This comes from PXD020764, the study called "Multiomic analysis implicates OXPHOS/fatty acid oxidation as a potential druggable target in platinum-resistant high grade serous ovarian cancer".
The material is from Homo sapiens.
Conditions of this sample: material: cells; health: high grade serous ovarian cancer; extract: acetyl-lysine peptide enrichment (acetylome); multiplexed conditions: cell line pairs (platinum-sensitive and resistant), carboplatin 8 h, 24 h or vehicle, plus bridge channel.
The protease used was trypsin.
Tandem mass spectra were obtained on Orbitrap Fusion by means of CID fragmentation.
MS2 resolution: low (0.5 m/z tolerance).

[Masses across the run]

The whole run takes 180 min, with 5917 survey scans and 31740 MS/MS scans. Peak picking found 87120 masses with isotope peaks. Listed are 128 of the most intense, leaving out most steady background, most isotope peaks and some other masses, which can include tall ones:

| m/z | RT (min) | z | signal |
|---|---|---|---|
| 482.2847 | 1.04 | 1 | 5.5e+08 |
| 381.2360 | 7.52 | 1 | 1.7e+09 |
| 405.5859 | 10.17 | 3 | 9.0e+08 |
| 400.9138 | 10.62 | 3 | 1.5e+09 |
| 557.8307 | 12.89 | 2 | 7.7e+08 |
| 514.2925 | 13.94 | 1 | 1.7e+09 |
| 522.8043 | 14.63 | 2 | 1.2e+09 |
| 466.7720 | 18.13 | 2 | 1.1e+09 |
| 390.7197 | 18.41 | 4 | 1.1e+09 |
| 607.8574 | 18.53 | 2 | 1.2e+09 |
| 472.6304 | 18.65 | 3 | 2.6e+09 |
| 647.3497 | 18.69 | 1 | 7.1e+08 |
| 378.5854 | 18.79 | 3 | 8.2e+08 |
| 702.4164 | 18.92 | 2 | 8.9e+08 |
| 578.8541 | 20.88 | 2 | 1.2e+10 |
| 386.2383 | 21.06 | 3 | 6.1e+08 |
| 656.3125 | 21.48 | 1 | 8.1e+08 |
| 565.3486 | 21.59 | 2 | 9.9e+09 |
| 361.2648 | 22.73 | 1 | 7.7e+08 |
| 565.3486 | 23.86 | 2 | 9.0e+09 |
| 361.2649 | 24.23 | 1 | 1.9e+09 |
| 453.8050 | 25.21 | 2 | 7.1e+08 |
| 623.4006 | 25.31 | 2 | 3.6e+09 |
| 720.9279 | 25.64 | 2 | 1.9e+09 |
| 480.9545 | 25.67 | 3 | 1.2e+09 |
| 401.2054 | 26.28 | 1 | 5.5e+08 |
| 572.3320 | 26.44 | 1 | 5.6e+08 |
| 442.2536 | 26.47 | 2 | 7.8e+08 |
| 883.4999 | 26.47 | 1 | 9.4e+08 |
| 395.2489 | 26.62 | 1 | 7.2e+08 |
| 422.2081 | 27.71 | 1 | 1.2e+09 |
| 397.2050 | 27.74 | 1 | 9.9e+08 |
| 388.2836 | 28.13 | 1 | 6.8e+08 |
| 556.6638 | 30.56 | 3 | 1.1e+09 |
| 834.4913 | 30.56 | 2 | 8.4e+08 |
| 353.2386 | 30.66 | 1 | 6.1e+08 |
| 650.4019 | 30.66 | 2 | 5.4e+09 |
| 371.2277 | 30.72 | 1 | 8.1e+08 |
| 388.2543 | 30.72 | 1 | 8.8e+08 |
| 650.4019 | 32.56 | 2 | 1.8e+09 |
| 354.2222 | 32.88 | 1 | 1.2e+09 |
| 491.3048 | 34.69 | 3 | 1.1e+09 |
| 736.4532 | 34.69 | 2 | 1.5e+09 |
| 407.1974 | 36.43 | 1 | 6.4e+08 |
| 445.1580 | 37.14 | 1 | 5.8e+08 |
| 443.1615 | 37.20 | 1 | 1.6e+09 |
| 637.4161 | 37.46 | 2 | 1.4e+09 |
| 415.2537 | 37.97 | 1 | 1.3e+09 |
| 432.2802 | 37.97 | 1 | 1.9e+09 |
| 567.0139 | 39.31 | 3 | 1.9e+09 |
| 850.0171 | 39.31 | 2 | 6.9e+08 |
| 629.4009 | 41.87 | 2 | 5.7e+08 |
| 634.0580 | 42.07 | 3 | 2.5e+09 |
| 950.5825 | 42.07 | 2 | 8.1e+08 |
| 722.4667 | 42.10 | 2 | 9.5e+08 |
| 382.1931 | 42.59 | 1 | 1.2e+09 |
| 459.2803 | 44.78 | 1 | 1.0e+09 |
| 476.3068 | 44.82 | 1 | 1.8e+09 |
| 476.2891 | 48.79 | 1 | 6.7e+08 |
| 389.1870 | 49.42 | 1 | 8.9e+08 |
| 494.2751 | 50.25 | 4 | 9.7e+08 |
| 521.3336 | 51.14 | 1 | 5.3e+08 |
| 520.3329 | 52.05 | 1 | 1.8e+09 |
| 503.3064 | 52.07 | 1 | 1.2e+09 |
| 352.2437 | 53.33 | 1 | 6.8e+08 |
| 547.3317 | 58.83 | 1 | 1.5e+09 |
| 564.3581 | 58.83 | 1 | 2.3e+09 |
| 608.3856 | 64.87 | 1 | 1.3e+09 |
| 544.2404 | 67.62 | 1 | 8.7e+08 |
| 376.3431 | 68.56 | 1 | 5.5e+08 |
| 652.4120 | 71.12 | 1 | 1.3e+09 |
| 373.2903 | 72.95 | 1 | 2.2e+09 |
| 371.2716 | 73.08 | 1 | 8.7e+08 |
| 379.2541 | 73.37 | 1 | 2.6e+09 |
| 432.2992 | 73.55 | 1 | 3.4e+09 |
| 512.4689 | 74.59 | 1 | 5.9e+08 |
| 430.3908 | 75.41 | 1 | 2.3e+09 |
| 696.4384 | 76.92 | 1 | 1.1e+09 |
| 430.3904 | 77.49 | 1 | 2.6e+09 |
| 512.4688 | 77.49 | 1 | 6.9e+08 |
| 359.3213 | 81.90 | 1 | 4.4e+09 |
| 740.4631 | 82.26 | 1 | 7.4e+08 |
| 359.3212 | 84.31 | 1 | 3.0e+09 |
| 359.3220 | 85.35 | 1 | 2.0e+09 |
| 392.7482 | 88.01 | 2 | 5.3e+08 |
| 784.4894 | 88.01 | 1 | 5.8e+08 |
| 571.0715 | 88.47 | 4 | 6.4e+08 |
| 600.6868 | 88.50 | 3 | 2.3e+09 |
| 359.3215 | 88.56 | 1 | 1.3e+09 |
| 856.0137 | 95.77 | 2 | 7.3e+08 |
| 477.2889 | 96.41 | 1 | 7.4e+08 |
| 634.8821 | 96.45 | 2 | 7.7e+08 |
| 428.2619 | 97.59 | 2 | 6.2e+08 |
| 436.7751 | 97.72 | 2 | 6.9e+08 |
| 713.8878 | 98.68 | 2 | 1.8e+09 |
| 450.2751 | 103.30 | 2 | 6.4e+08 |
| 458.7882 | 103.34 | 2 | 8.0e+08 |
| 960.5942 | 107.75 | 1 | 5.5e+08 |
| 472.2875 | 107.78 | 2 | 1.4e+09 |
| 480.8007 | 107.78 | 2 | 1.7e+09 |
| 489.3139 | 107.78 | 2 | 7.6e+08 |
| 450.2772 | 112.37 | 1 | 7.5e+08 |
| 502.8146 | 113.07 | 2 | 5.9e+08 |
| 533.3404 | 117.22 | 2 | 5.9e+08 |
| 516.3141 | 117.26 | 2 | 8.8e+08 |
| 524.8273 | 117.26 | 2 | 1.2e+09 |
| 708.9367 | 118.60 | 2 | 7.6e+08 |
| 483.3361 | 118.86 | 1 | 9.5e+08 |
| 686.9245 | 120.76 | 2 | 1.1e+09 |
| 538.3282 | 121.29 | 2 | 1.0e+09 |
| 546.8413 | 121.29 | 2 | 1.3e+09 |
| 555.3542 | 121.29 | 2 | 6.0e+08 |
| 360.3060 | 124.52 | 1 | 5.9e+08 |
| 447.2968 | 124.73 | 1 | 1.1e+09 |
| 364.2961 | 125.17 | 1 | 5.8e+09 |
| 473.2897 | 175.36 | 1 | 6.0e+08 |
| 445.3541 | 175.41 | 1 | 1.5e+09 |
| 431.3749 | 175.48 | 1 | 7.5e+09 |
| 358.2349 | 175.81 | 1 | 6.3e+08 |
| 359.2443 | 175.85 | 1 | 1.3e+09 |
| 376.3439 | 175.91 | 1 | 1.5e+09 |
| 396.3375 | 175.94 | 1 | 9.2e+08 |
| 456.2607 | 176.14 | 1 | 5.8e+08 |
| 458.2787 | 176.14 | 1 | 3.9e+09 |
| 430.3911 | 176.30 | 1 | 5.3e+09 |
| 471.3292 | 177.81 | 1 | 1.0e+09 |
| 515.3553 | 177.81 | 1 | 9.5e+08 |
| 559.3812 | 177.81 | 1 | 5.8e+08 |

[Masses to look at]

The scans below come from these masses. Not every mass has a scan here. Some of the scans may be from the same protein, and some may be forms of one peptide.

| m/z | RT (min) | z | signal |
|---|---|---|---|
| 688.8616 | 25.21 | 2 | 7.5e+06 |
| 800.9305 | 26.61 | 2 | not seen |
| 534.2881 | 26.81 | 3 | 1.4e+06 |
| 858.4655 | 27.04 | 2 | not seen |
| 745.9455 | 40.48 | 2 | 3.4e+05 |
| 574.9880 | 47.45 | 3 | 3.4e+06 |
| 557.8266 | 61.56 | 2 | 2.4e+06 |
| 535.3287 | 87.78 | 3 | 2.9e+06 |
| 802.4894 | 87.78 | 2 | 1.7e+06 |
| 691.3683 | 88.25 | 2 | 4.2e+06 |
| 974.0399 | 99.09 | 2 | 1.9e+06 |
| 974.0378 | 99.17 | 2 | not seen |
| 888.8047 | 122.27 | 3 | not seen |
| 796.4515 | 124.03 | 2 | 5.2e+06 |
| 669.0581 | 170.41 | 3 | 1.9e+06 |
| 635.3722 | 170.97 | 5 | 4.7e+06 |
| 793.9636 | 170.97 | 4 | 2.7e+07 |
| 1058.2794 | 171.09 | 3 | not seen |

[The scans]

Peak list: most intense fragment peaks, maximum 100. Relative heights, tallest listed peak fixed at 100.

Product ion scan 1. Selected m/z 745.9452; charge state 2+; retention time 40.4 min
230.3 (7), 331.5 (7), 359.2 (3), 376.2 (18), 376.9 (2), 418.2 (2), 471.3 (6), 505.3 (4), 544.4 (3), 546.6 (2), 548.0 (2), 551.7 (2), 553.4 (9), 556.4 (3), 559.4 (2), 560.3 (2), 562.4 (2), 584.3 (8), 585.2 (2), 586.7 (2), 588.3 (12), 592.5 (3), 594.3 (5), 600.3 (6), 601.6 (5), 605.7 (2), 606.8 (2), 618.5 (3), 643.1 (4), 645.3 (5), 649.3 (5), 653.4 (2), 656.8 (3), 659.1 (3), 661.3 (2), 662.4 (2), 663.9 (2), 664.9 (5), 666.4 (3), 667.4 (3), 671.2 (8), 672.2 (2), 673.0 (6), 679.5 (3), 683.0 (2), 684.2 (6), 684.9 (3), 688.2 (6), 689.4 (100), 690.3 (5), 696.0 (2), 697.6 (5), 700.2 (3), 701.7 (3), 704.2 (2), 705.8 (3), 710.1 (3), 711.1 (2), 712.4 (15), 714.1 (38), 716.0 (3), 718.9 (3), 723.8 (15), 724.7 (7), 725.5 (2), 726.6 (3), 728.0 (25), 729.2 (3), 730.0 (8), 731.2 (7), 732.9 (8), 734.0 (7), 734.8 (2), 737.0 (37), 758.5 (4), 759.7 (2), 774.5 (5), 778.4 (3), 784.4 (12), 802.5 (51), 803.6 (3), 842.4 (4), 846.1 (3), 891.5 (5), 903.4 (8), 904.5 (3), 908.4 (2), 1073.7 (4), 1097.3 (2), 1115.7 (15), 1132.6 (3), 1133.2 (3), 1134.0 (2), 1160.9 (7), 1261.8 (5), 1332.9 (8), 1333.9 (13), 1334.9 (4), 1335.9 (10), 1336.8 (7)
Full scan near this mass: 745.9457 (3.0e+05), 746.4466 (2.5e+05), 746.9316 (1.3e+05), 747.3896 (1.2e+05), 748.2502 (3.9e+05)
Proposed sequence: (+229.16)-TSK(+42.01)TIPSEK(+229.16)
Probability: 0.99
Matched peaks: y1 376.2 | y2 505.3 | y4 689.4 | y5 802.5 | y6 903.4 | y7 1073.7 | b2 418.2 | b3 588.3 | b8 1115.7 | y1-NH3 359.2 | a3 560.3 | a5 774.5 | b5-H2O or y5-H2O 784.4 | p-H2O 2+ 737.0 | y4 isotope 690.3 | y5 isotope 803.6 | y6 isotope 904.5

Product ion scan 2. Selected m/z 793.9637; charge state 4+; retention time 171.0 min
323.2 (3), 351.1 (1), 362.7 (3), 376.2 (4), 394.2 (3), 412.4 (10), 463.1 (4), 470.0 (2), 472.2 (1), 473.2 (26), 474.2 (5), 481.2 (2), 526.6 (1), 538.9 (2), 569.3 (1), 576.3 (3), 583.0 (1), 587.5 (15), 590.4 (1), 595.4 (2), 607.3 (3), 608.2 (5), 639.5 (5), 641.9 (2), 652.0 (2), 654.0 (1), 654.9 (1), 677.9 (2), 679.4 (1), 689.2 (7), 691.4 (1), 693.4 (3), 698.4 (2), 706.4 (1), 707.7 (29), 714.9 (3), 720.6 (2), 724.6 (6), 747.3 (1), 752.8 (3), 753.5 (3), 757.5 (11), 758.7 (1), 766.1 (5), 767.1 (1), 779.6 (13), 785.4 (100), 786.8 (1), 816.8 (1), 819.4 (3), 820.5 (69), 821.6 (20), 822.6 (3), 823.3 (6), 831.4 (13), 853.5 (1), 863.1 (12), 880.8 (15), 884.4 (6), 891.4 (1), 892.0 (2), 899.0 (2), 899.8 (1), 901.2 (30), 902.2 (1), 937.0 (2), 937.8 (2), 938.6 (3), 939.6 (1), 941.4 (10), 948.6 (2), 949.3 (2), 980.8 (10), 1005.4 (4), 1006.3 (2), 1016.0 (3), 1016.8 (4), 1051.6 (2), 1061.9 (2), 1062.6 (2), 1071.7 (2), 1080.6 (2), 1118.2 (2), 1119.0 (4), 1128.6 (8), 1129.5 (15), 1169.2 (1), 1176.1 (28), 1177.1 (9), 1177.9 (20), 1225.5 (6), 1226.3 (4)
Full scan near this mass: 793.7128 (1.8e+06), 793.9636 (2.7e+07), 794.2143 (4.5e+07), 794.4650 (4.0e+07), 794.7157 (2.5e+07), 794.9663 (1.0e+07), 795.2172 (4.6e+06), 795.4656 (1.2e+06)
Proposed sequence: (+229.16)-GYGTVIPPQASLVFHVLLIDVHNPK(+229.16)
Probability: 0.99
Matched peaks: y2 473.2 | y3 587.5 | y4 724.6 | y5 2+ 412.4 | y6 938.6 | y12 2+ 831.4 | y13 2+ 880.8 | y15 2+ 980.8 | y18 2+ 1128.6 | y19 3+ 785.4 | b6 820.5 | b15 2+ 899.0 | b16 2+ 948.6 | b17 2+ 1005.4 | b18 2+ 1061.9 | b20 2+ 1176.1 | b22 3+ 863.1 | b23 3+ 901.2 | b12 2+ or b5 707.7 | y2 isotope 474.2 | b6 isotope 821.6 | y6 isotope 939.6

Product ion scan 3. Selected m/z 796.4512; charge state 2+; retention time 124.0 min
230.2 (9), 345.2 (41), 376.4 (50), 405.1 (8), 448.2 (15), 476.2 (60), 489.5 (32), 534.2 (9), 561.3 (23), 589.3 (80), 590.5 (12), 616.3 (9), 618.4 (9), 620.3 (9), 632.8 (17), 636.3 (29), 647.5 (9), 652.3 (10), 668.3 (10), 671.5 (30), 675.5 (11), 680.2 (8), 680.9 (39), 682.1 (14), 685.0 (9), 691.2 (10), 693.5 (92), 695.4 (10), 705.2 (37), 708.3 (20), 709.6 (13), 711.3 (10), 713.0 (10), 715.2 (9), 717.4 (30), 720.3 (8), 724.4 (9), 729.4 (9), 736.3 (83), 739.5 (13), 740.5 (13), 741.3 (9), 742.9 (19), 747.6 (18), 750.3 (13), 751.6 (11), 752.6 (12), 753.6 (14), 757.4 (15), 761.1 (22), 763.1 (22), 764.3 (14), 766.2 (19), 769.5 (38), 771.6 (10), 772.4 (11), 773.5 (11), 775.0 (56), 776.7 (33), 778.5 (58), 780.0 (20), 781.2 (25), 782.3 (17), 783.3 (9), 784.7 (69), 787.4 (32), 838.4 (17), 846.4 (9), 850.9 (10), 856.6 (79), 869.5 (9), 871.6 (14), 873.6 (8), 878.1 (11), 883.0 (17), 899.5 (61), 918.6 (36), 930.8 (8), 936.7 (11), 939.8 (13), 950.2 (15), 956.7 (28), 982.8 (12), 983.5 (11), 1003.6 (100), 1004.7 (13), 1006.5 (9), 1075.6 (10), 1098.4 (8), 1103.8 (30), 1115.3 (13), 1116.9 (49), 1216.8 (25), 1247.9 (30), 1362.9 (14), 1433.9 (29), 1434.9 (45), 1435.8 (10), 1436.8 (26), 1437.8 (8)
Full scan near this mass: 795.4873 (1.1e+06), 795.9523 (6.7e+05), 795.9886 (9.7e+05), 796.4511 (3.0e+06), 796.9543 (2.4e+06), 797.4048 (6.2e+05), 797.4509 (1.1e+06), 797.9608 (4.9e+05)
Proposed sequence: (+229.16)-DMIFYGFLK(+229.16)
Probability: 0.99
Matched peaks: y1 376.4 | y2 489.5 | y4 693.5 | y5 856.6 | y6 1003.6 | y7 1116.9 | y8 1247.9 | b1 345.2 | b2 476.2 | b3 589.3 | b4 736.3 | b5 899.5 | b7 1103.8 | b8 1216.8 | y3-H2O 618.4 | a5 871.6 | a7 1075.6 | p-H2O 2+ 787.4 | y6 isotope 1004.7

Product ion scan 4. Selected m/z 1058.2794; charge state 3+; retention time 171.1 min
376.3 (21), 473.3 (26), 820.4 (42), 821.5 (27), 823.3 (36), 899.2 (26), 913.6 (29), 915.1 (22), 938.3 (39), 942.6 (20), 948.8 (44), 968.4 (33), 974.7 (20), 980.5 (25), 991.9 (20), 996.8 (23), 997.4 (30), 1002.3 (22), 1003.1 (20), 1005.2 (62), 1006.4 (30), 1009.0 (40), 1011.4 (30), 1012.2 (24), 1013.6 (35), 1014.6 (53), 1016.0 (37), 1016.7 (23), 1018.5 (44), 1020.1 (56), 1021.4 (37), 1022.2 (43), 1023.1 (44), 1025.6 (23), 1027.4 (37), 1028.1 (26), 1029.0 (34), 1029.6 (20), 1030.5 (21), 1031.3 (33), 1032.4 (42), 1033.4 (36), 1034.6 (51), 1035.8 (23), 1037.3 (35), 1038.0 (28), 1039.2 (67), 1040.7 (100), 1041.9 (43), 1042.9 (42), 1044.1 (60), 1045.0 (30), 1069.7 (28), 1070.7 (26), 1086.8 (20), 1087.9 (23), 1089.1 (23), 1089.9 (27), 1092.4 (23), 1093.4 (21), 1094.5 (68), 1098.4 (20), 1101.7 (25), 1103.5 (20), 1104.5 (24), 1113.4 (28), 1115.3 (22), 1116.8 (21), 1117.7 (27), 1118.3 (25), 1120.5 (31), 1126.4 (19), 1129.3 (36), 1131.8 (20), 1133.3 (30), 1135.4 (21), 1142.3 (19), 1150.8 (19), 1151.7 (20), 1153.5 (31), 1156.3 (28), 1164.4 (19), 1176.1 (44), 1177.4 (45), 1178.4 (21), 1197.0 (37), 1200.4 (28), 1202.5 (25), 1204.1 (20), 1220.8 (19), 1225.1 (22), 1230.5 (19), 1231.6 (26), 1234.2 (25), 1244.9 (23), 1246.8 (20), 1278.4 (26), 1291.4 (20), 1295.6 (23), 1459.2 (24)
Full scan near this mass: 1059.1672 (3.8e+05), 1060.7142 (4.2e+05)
The same neutral mass as scan 2, in a different charge state and at about the same time. Shared peaks include that scan's b6, b15 2+, b16 2+, b17 2+, b20 2+, y2, y6 and y15 2+.
Proposed sequence: (+229.16)-GYGTVIPPQASLVFHVLLIDVHNPK(+229.16)
Probability: 0.99
Matched peaks: y1 376.3 | y2 473.3 | y5 823.3 | y6 938.3 | y8 1164.4 | y15 2+ 980.5 | y16 2+ 1016.0 | y19 2+ 1177.4 | y20 2+ 1234.2 | b6 820.4 | b8 1014.6 | b15 2+ 899.2 | b16 2+ 948.8 | b17 2+ 1005.2 | b19 2+ 1118.3 | b20 2+ 1176.1 | b6 isotope 821.5

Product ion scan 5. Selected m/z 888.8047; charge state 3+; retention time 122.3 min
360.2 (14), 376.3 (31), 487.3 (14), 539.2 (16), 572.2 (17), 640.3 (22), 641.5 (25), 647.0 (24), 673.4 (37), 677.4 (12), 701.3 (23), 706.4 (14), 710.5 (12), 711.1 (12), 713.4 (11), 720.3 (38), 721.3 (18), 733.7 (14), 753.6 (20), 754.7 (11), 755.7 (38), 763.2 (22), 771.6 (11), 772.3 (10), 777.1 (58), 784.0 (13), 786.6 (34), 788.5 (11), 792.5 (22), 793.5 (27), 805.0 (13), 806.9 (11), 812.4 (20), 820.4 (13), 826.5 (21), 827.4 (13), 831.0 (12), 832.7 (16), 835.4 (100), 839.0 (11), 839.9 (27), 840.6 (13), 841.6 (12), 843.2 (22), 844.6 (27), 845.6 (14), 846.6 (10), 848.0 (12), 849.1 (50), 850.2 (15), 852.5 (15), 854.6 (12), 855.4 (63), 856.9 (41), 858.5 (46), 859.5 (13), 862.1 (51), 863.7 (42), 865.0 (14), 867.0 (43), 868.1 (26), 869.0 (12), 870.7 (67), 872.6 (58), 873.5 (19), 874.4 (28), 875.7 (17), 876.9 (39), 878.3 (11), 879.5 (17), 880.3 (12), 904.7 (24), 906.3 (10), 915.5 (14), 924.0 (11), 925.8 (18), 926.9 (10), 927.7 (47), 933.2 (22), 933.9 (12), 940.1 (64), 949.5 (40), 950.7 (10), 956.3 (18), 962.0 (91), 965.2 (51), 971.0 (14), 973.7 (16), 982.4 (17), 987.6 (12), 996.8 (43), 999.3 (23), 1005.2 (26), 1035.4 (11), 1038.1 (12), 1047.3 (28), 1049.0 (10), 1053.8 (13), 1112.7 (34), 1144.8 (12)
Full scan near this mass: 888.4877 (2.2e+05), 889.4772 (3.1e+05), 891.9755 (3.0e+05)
Proposed sequence: (+229.16)-NQQILLHTDFLYYLTPDGQR
Probability: 0.99
Matched peaks: y3 360.2 | y6 673.4 | y7 786.6 | y8 949.5 | y9 1112.7 | y14 2+ 863.7 | b7 2+ 539.2 | b11 2+ 777.1 | b12 2+ 858.5 | b13 2+ 940.1 | b14 2+ 996.8 | b15 2+ 1047.3

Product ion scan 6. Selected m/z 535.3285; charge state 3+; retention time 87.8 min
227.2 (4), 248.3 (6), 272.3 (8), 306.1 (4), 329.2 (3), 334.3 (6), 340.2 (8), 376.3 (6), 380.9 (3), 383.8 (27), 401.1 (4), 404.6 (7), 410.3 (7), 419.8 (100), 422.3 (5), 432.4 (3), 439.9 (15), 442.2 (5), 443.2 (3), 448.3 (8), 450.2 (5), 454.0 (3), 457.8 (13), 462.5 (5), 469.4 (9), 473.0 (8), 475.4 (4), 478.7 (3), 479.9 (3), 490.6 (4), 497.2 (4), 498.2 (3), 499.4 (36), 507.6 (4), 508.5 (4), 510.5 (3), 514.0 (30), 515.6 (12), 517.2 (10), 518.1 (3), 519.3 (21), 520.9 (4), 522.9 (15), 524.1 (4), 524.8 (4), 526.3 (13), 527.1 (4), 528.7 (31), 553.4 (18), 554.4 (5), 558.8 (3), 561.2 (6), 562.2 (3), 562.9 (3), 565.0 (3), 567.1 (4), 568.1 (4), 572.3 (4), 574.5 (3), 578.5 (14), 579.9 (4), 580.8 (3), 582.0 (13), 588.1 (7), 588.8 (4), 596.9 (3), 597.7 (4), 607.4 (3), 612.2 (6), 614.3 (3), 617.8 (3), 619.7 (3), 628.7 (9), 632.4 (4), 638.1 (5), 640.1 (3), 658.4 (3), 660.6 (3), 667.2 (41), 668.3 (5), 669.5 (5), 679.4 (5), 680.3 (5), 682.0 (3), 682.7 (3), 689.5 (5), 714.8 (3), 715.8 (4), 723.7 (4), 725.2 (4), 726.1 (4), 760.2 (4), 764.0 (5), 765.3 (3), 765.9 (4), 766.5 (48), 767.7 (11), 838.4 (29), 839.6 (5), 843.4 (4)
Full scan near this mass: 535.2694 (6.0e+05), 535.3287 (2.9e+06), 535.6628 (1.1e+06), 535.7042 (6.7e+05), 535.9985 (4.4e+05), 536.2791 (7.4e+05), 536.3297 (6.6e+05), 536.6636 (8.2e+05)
Proposed sequence: (+229.16)-GAPVIVPELGK(+42.01)PR
Probability: 0.98
Matched peaks: y2 272.3 | y3 442.2 | y4 499.4 | y7 838.4 | y7 2+ 419.8 | y8 2+ 469.4 | b6 766.5 | b6 2+ 383.8 | b9 2+ 553.4 | b10 2+ 582.0 | b11 2+ 667.2 | b2-H2O 340.2 | y9 2+ or a4 526.3 | b6 isotope 767.7 | y7 isotope 839.6

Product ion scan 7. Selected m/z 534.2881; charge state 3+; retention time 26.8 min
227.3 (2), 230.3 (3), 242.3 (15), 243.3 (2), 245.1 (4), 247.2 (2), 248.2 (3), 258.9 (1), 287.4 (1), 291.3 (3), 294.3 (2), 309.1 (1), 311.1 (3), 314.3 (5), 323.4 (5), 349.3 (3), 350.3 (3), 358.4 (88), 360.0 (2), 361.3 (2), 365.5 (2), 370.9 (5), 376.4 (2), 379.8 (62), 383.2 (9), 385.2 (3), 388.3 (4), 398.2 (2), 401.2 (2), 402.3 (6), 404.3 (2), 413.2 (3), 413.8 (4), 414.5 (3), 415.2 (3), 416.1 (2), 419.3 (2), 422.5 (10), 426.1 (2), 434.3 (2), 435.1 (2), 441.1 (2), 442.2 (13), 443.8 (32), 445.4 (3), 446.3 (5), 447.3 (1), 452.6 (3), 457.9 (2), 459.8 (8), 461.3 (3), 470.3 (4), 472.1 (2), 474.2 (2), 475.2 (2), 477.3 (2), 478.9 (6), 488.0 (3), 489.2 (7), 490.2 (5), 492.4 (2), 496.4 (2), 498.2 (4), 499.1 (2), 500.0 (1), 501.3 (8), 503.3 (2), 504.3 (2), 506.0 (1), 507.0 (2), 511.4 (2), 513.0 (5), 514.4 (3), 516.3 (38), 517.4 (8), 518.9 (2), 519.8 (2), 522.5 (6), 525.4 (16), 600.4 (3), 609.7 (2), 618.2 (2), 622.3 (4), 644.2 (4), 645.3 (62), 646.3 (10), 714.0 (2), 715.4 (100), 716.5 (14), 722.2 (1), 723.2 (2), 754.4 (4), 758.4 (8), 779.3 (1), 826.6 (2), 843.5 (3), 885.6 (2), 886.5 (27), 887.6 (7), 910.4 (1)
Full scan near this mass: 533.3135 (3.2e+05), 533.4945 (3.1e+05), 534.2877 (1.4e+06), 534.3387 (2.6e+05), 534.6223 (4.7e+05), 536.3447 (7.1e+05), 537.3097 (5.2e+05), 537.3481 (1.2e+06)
Proposed sequence: (+229.16)-NTAELQPESGK(+42.01)R
Probability: 0.99
Matched peaks: y3 402.3 | y4 489.2 | y5 618.2 | y6 715.4 | y6 2+ 358.4 | y7 843.5 | y7 2+ 422.5 | y8 2+ 478.9 | b3 516.3 | b4 645.3 | b5 758.4 | b5 2+ 379.8 | b6 886.5 | b6 2+ 443.8 | b3 isotope 517.4 | b4 isotope 646.3 | y6 isotope 716.5 | b6 isotope 887.6

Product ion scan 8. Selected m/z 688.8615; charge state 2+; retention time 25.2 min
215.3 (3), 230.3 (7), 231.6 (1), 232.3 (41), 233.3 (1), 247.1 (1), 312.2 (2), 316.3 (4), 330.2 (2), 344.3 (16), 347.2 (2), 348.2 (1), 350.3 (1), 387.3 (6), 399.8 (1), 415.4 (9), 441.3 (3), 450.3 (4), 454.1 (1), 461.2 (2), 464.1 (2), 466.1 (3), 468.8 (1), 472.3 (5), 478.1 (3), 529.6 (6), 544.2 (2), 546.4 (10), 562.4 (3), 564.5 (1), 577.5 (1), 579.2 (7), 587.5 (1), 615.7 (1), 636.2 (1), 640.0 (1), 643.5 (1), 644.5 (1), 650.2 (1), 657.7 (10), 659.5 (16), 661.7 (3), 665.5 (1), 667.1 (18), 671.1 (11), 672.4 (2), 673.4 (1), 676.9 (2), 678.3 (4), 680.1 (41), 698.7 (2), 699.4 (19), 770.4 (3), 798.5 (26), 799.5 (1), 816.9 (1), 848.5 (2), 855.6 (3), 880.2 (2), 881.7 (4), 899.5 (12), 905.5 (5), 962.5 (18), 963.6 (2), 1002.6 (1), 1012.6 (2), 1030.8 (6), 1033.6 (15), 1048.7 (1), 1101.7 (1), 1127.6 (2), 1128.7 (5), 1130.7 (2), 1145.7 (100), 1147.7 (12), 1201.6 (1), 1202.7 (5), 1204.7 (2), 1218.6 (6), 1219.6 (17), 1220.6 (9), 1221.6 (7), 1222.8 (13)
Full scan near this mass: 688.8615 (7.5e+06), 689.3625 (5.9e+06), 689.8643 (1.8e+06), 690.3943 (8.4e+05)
Proposed sequence: (+229.16)-NAGGK(+42.01)VTMDGR
Probability: 0.99
Matched peaks: y2 232.3 | y5 579.2 | y6 678.3 | y8 905.5 | y9 962.5 | y10 1033.6 | b1 344.3 | b2 415.4 | b3 472.3 | b4 529.6 | b5 699.4 | b6 798.5 | b7 899.5 | b8 1030.8 | b9 1145.7 | b10 1202.7 | y2-NH3 215.3 | y3-NH3 330.2 | y4-NH3 461.2 | y5-NH3 562.4 | b7-H2O 881.7 | b8-H2O 1012.6 | b9-NH3 1128.7 | a1 316.3 | a2 387.3 | p-H2O 2+ 680.1 | b6 isotope 799.5 | y9 isotope 963.6

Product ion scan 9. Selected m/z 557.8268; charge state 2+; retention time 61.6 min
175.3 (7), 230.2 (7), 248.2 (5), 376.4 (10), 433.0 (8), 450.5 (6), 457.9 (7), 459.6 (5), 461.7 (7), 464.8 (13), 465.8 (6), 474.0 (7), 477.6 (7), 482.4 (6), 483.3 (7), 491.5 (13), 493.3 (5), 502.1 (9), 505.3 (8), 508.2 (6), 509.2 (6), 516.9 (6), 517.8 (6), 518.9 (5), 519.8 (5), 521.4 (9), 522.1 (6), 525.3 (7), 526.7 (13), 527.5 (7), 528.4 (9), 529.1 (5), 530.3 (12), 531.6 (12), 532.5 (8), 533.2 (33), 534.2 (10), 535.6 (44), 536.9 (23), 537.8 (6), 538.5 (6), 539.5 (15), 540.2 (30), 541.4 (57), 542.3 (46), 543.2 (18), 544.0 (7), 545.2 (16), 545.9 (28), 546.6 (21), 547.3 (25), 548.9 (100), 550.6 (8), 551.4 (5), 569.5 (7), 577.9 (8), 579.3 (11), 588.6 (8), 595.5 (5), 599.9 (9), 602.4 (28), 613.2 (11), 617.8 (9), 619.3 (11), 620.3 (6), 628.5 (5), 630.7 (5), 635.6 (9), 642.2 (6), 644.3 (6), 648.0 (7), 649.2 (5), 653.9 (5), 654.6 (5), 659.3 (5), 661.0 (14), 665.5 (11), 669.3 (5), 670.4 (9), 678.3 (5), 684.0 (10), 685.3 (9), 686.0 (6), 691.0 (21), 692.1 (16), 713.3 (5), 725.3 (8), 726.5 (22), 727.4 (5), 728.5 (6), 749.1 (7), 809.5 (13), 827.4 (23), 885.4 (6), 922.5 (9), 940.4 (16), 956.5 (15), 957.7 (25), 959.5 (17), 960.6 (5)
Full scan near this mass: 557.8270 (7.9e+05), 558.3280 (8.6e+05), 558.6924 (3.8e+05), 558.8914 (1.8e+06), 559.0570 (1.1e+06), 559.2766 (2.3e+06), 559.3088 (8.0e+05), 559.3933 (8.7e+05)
Proposed sequence: (+229.16)-GYYLTLR
Probability: 0.90
Matched peaks: y4 502.1 | y5 665.5 | b3 613.2 | b4 726.5 | b5 827.4 | b6 940.4 | b5-H2O 809.5 | b6-H2O 922.5 | p-H2O 2+ 548.9 | b4 isotope 727.4

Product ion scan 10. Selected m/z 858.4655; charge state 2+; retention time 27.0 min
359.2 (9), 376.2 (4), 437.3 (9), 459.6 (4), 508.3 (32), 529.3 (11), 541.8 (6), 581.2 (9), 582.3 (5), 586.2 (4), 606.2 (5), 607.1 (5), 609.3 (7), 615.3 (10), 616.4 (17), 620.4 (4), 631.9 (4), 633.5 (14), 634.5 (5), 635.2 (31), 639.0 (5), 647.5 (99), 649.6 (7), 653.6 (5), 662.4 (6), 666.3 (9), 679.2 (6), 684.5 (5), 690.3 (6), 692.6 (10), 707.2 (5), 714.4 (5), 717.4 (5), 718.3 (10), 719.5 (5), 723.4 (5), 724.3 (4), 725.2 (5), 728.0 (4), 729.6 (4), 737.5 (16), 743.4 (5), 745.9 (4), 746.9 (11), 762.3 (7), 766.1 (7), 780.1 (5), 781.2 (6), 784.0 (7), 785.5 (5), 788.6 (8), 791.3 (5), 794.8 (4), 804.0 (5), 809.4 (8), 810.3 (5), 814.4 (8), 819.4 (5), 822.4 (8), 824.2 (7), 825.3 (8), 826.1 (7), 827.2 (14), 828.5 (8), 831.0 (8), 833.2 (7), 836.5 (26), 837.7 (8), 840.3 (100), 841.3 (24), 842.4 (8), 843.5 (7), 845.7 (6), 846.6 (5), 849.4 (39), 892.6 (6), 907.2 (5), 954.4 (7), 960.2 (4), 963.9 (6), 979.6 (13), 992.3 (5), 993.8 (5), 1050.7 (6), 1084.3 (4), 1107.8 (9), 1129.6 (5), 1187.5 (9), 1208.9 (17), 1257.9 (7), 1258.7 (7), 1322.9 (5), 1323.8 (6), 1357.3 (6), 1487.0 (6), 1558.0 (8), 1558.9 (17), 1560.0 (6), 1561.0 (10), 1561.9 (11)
Proposed sequence: (+229.16)-YDTGASTTGSK(+42.01)K(+229.16)
Probability: 0.99
Matched peaks: y3 633.5 | y6 892.6 | y7 979.6 | y8 1050.7 | y9 1107.8 | y10 1208.9 | y11 1323.8 | b2 508.3 | b3 609.3 | b4 666.3 | b5 737.5 | y3-NH3 616.4 | p-H2O 2+ 849.4 | y3 isotope 634.5

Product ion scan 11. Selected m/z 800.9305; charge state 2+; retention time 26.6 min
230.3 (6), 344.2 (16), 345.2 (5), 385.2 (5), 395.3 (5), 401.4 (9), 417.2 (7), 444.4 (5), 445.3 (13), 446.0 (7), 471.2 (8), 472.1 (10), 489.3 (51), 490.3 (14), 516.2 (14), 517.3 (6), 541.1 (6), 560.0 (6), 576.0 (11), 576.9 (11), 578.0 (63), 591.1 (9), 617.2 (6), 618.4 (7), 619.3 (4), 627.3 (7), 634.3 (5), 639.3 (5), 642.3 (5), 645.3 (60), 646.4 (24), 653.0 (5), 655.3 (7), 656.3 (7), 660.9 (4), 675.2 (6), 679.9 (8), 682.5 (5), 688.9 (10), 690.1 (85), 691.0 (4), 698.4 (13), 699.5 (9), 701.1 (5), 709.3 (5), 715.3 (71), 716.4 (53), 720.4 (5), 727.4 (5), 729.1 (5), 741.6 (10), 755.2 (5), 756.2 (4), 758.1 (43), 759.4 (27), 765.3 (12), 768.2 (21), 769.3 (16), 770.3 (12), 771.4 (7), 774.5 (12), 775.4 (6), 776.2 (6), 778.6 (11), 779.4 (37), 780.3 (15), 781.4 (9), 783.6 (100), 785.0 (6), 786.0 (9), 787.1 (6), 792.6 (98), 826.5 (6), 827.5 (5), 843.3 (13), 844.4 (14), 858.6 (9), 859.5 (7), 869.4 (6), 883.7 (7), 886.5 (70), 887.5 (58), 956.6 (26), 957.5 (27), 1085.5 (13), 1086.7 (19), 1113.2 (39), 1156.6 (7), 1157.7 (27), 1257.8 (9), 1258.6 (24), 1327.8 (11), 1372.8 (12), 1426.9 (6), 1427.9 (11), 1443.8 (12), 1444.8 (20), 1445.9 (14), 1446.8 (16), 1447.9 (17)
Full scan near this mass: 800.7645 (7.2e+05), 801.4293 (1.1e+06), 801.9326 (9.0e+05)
The same neutral mass as scan 7, in a different charge state and at about the same time. Shared peaks include scan 7's b3, b4, b6, y4, y5, y6 and y7.
Proposed sequence: (+229.16)-NTAELQPESGK(+42.01)R
Probability: 0.99
Matched peaks: y2 345.2 | y4 489.3 | y5 618.4 | y6 715.3 | y7 843.3 | y8 956.6 | y9 1085.5 | y10 1156.6 | b1 344.2 | b2 445.3 | b3 516.2 | b4 645.3 | b6 886.5 | y3-NH3 385.2 | y4-H2O 471.2 | y4-NH3 472.1 | b4-H2O 627.3 | b6-NH3 869.4 | a2 417.2 | a4 617.2 | y4 isotope 490.3 | b3 isotope 517.3 | b4 isotope 646.4

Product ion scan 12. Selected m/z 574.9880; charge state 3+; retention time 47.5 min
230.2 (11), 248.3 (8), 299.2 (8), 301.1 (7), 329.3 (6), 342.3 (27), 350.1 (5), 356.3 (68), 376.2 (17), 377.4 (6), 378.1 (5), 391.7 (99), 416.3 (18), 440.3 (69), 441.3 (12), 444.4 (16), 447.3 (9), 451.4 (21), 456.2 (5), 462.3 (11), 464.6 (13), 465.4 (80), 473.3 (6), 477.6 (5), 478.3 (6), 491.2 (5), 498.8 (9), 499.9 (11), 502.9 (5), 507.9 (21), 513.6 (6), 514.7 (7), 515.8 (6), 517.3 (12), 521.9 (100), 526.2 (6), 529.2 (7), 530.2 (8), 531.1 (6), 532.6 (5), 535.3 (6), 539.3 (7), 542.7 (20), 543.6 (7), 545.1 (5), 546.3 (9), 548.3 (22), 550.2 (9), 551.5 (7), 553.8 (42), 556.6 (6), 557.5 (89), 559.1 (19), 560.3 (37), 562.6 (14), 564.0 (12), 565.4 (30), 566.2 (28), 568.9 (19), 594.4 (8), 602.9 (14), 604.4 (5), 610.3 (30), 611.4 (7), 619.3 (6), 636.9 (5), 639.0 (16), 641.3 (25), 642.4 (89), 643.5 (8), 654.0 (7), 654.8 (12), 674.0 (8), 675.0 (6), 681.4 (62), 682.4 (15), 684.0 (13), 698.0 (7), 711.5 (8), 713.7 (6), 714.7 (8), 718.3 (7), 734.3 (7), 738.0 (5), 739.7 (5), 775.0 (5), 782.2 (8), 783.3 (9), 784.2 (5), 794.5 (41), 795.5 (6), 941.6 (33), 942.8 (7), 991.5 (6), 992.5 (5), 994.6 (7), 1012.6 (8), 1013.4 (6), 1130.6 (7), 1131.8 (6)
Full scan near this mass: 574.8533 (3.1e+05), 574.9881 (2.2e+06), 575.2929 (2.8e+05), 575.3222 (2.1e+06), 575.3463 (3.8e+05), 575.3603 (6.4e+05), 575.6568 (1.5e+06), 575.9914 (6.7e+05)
Proposed sequence: (+229.16)-ADTGHAFLAK(+42.01)PPAR
Probability: 0.99
Matched peaks: y4 440.3 | y5 610.3 | y6 681.4 | y7 794.5 | y8 941.6 | y9 1012.6 | y12 2+ 654.8 | b1 301.1 | b2 416.3 | b3 517.3 | b5 711.5 | b5 2+ 356.3 | b6 2+ 391.7 | b7 2+ 465.4 | b8 2+ 521.9 | b9 2+ 557.5 | b10 2+ 642.4 | b13 2+ 775.0 | b9-H2O 2+ 548.3 | a4 546.3 | y4 isotope 441.3 | y5 isotope 611.4 | y6 isotope 682.4 | y7 isotope 795.5 | y8 isotope 942.8 | y9 isotope 1013.4

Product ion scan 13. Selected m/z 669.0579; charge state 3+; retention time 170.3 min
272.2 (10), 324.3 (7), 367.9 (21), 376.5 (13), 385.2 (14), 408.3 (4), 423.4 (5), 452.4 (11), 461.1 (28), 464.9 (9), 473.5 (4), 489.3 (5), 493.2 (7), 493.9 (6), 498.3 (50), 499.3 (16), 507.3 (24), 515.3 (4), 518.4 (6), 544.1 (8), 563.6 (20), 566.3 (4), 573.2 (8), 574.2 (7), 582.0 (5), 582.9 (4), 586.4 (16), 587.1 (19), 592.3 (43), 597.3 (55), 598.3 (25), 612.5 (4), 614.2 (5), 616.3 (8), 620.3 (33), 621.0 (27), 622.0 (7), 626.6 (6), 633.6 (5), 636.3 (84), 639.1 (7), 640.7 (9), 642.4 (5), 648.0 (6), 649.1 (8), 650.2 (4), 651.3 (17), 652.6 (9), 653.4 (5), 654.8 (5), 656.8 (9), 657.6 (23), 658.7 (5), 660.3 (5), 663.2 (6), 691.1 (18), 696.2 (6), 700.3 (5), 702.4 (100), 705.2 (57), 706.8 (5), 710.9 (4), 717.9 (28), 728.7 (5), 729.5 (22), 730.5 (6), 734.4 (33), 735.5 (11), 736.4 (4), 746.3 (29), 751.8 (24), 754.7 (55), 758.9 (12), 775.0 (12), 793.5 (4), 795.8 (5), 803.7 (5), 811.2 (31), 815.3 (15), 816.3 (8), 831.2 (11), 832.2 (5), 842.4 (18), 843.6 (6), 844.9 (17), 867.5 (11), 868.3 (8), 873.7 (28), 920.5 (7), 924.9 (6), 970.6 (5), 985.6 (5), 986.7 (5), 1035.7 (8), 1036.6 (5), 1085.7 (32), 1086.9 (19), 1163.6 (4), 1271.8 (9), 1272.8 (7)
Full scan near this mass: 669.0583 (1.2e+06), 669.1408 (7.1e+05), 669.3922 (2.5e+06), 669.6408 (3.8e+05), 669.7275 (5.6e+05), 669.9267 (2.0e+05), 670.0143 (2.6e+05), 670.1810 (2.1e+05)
Proposed sequence: (+229.16)-WVTLLQDWHVILPR
Probability: 0.99
Matched peaks: y2 272.2 | y3 385.2 | y4 498.3 | y5 597.3 | y6 734.4 | y6 2+ 367.9 | y7 920.5 | y7 2+ 461.1 | y8 1035.7 | y8 2+ 518.4 | y9 1163.6 | b2 515.3 | b3 616.3 | b4 729.5 | b5 842.4 | b6 970.6 | b7 1085.7 | b8 1271.8 | b8 2+ 636.3 | b9 2+ 705.2 | b10 2+ 754.7 | b11 2+ 811.2 | b12 2+ 867.5 | y4 isotope 499.3 | b4 isotope 730.5 | y6 isotope 735.5 | b5 isotope 843.6 | y8 isotope 1036.6 | b8 isotope 1272.8

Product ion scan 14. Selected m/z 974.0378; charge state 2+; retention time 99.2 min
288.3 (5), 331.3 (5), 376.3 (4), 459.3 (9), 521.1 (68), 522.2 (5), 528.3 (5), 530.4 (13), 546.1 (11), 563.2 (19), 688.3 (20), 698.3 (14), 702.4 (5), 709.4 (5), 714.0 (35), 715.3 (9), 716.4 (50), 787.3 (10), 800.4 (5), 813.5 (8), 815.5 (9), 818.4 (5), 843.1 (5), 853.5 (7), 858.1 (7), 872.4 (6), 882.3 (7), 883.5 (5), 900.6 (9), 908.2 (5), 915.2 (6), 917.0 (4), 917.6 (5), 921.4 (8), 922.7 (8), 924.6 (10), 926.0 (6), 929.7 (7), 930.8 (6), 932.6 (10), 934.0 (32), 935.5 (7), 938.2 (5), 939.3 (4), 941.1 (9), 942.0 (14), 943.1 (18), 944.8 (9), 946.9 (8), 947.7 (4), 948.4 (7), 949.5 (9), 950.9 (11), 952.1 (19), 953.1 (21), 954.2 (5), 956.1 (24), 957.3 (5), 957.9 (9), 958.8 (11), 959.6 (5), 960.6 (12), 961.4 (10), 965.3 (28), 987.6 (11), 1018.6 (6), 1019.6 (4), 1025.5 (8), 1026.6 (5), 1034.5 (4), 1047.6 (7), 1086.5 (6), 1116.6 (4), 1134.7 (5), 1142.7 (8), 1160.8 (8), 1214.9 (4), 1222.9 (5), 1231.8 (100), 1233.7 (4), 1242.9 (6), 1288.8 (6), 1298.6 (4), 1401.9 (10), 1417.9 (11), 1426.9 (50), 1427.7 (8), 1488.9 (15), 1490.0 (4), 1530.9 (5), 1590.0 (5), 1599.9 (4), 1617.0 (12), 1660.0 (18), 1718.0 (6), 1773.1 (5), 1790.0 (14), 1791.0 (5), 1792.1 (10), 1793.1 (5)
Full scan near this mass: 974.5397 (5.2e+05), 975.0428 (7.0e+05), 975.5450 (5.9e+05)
Proposed sequence: (+229.16)-TQSK(+42.01)PFSIQELELR
Probability: 0.99
Matched peaks: y2 288.3 | y4 530.4 | y7 900.6 | y8 987.6 | y9 1134.7 | y10 1231.8 | y11 1401.9 | y12 1488.9 | y13 1617.0 | b1 331.3 | b2 459.3 | b4 716.4 | b5 813.5 | b6 960.6 | b7 1047.6 | b8 1160.8 | b9 1288.8 | b10 1417.9 | b11 1530.9 | b12 1660.0 | b13 1773.1 | y7-NH3 883.5 | y9-H2O 1116.6 | y13-NH3 1599.9 | b8-H2O 1142.7 | a6 932.6 | p-H2O 2+ 965.3 | y12 isotope 1490.0

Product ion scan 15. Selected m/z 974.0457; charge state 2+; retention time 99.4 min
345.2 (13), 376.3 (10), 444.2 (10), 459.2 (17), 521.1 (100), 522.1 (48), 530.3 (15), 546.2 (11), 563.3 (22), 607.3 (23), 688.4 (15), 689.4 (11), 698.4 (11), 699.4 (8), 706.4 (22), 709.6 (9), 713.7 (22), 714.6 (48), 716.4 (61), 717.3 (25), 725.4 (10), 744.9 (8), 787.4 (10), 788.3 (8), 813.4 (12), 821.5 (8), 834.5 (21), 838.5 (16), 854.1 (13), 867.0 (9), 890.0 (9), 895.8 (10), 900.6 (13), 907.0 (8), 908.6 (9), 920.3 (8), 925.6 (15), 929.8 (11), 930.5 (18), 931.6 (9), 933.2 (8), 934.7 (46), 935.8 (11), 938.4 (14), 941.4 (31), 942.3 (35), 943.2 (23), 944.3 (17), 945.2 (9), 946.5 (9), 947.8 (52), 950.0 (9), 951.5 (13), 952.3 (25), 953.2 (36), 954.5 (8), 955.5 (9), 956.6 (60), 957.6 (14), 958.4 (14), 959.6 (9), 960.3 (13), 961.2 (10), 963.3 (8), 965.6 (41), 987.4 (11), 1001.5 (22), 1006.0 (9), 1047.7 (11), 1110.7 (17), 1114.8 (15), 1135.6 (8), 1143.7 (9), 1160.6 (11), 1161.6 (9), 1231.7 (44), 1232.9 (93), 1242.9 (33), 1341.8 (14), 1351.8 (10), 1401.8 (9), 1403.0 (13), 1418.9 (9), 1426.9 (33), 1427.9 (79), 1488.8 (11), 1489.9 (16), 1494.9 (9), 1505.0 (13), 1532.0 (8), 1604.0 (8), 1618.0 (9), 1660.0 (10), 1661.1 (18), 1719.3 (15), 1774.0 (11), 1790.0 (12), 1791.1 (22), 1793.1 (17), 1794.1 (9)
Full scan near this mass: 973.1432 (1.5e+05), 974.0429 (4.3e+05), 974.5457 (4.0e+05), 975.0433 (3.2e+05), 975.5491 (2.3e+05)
Same precursor as scan 14 and at about the same time. Recurring here: scan 14's b8, b12, y4, y7, y8, y10, y11 and y12.
Proposed sequence: (+229.16)-TQSK(+42.01)PFSIQELELR
Probability: 0.99
Matched peaks: y4 530.3 | y6 787.4 | y7 900.6 | y8 987.4 | y10 1231.7 | y11 1401.8 | y12 1488.8 | y12 2+ 744.9 | b2 459.2 | b3 546.2 | b4 716.4 | b5 813.4 | b7 1047.7 | b8 1160.6 | b12 1660.0 | b4-H2O 698.4 | b8-NH3 1143.7 | b12-H2O 2+ 821.5 | a4 688.4 | b4 isotope 717.3 | b8 isotope 1161.6

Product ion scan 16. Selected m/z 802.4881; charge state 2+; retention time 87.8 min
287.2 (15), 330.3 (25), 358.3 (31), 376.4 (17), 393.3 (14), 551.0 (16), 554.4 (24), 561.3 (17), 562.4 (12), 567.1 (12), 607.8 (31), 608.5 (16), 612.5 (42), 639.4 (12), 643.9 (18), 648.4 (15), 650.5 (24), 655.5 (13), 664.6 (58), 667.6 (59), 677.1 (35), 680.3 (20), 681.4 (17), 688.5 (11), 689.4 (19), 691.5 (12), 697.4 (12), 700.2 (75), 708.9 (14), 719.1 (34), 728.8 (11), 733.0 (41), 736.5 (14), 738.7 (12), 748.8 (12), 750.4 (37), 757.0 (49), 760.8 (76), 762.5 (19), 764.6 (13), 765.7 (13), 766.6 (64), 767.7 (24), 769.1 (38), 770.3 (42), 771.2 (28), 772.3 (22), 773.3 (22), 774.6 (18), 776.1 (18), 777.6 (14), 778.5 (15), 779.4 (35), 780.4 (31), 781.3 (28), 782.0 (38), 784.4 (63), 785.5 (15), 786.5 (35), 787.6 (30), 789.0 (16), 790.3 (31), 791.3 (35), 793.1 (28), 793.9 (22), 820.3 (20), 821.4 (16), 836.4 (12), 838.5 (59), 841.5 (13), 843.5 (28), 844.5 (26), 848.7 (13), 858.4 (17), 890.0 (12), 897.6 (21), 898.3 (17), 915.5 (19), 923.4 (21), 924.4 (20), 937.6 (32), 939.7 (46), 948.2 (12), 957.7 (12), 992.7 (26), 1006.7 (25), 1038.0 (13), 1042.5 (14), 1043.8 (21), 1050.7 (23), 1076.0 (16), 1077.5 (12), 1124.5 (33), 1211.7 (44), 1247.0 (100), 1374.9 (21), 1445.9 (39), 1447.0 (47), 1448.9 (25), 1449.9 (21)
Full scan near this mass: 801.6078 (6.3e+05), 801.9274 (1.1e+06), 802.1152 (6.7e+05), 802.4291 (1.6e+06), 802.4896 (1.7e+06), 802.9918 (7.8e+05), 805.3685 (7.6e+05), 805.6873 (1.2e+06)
Proposed sequence: (+229.16)-GAPVIVPELGK(+42.01)PR
Probability: 0.95
Matched peaks: y5 612.5 | y7 838.5 | y8 937.6 | y9 1050.7 | y11 1247.0 | b1 287.2 | b2 358.3 | b4 554.4 | b5 667.6 | b6 766.6 | b8 992.7 | a2 330.3 | b6 isotope 767.7

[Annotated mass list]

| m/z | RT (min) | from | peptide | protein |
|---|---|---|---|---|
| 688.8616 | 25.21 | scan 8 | (+229.16)-NAGGK(+42.01)VTMDGR | PPM1G |
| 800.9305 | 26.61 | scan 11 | (+229.16)-NTAELQPESGK(+42.01)R | PPM1G |
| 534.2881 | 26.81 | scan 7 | (+229.16)-NTAELQPESGK(+42.01)R | PPM1G |
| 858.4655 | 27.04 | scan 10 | (+229.16)-YDTGASTTGSK(+42.01)K(+229.16) | NCOR2 |
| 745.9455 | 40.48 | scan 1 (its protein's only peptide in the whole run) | (+229.16)-TSK(+42.01)TIPSEK(+229.16) | PCF11 (rests on one peptide) |
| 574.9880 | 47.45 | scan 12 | (+229.16)-ADTGHAFLAK(+42.01)PPAR | NCOR2 |
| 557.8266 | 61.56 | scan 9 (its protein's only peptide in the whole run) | (+229.16)-GYYLTLR | UPK3BL1 (rests on one peptide) |
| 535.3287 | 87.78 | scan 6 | (+229.16)-GAPVIVPELGK(+42.01)PR | NCOR2 |
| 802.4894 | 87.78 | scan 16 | (+229.16)-GAPVIVPELGK(+42.01)PR | NCOR2 |
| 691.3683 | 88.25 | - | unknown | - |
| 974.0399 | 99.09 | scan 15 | (+229.16)-TQSK(+42.01)PFSIQELELR | NCOR2 |
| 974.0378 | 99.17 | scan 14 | (+229.16)-TQSK(+42.01)PFSIQELELR | NCOR2 |
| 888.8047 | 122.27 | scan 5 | (+229.16)-NQQILLHTDFLYYLTPDGQR | CYP4F11 |
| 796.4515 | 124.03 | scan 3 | (+229.16)-DMIFYGFLK(+229.16) | CYP4F11 |
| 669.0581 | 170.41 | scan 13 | (+229.16)-WVTLLQDWHVILPR | UBE2V1 (or a close relative) |
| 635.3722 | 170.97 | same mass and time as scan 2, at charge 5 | (+229.16)-GYGTVIPPQASLVFHVLLIDVHNPK(+229.16) | FKBP10 |
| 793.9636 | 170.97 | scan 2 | (+229.16)-GYGTVIPPQASLVFHVLLIDVHNPK(+229.16) | FKBP10 |
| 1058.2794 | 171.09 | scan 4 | (+229.16)-GYGTVIPPQASLVFHVLLIDVHNPK(+229.16) | FKBP10 |

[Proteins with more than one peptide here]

- Scans 3 and 5: 2 peptides of Cytochrome P450 4F11 (CYP4F11, Q9HBI6). These scans cover residues 121-129 and 236-255 of its 524 residues.
- Scans 6, 10, 12, 14, 15 and 16: 4 peptides of Nuclear receptor corepressor 2 (NCOR2, Q9Y618). These scans cover residues 1459-1470, 1525-1537, 1950-1963 and 2023-2036 of its 2514 residues.
- Scans 7, 8 and 11: 2 peptides of Protein phosphatase 1G (PPM1G, O15355). These scans cover residues 379-389 and 509-520 of its 546 residues.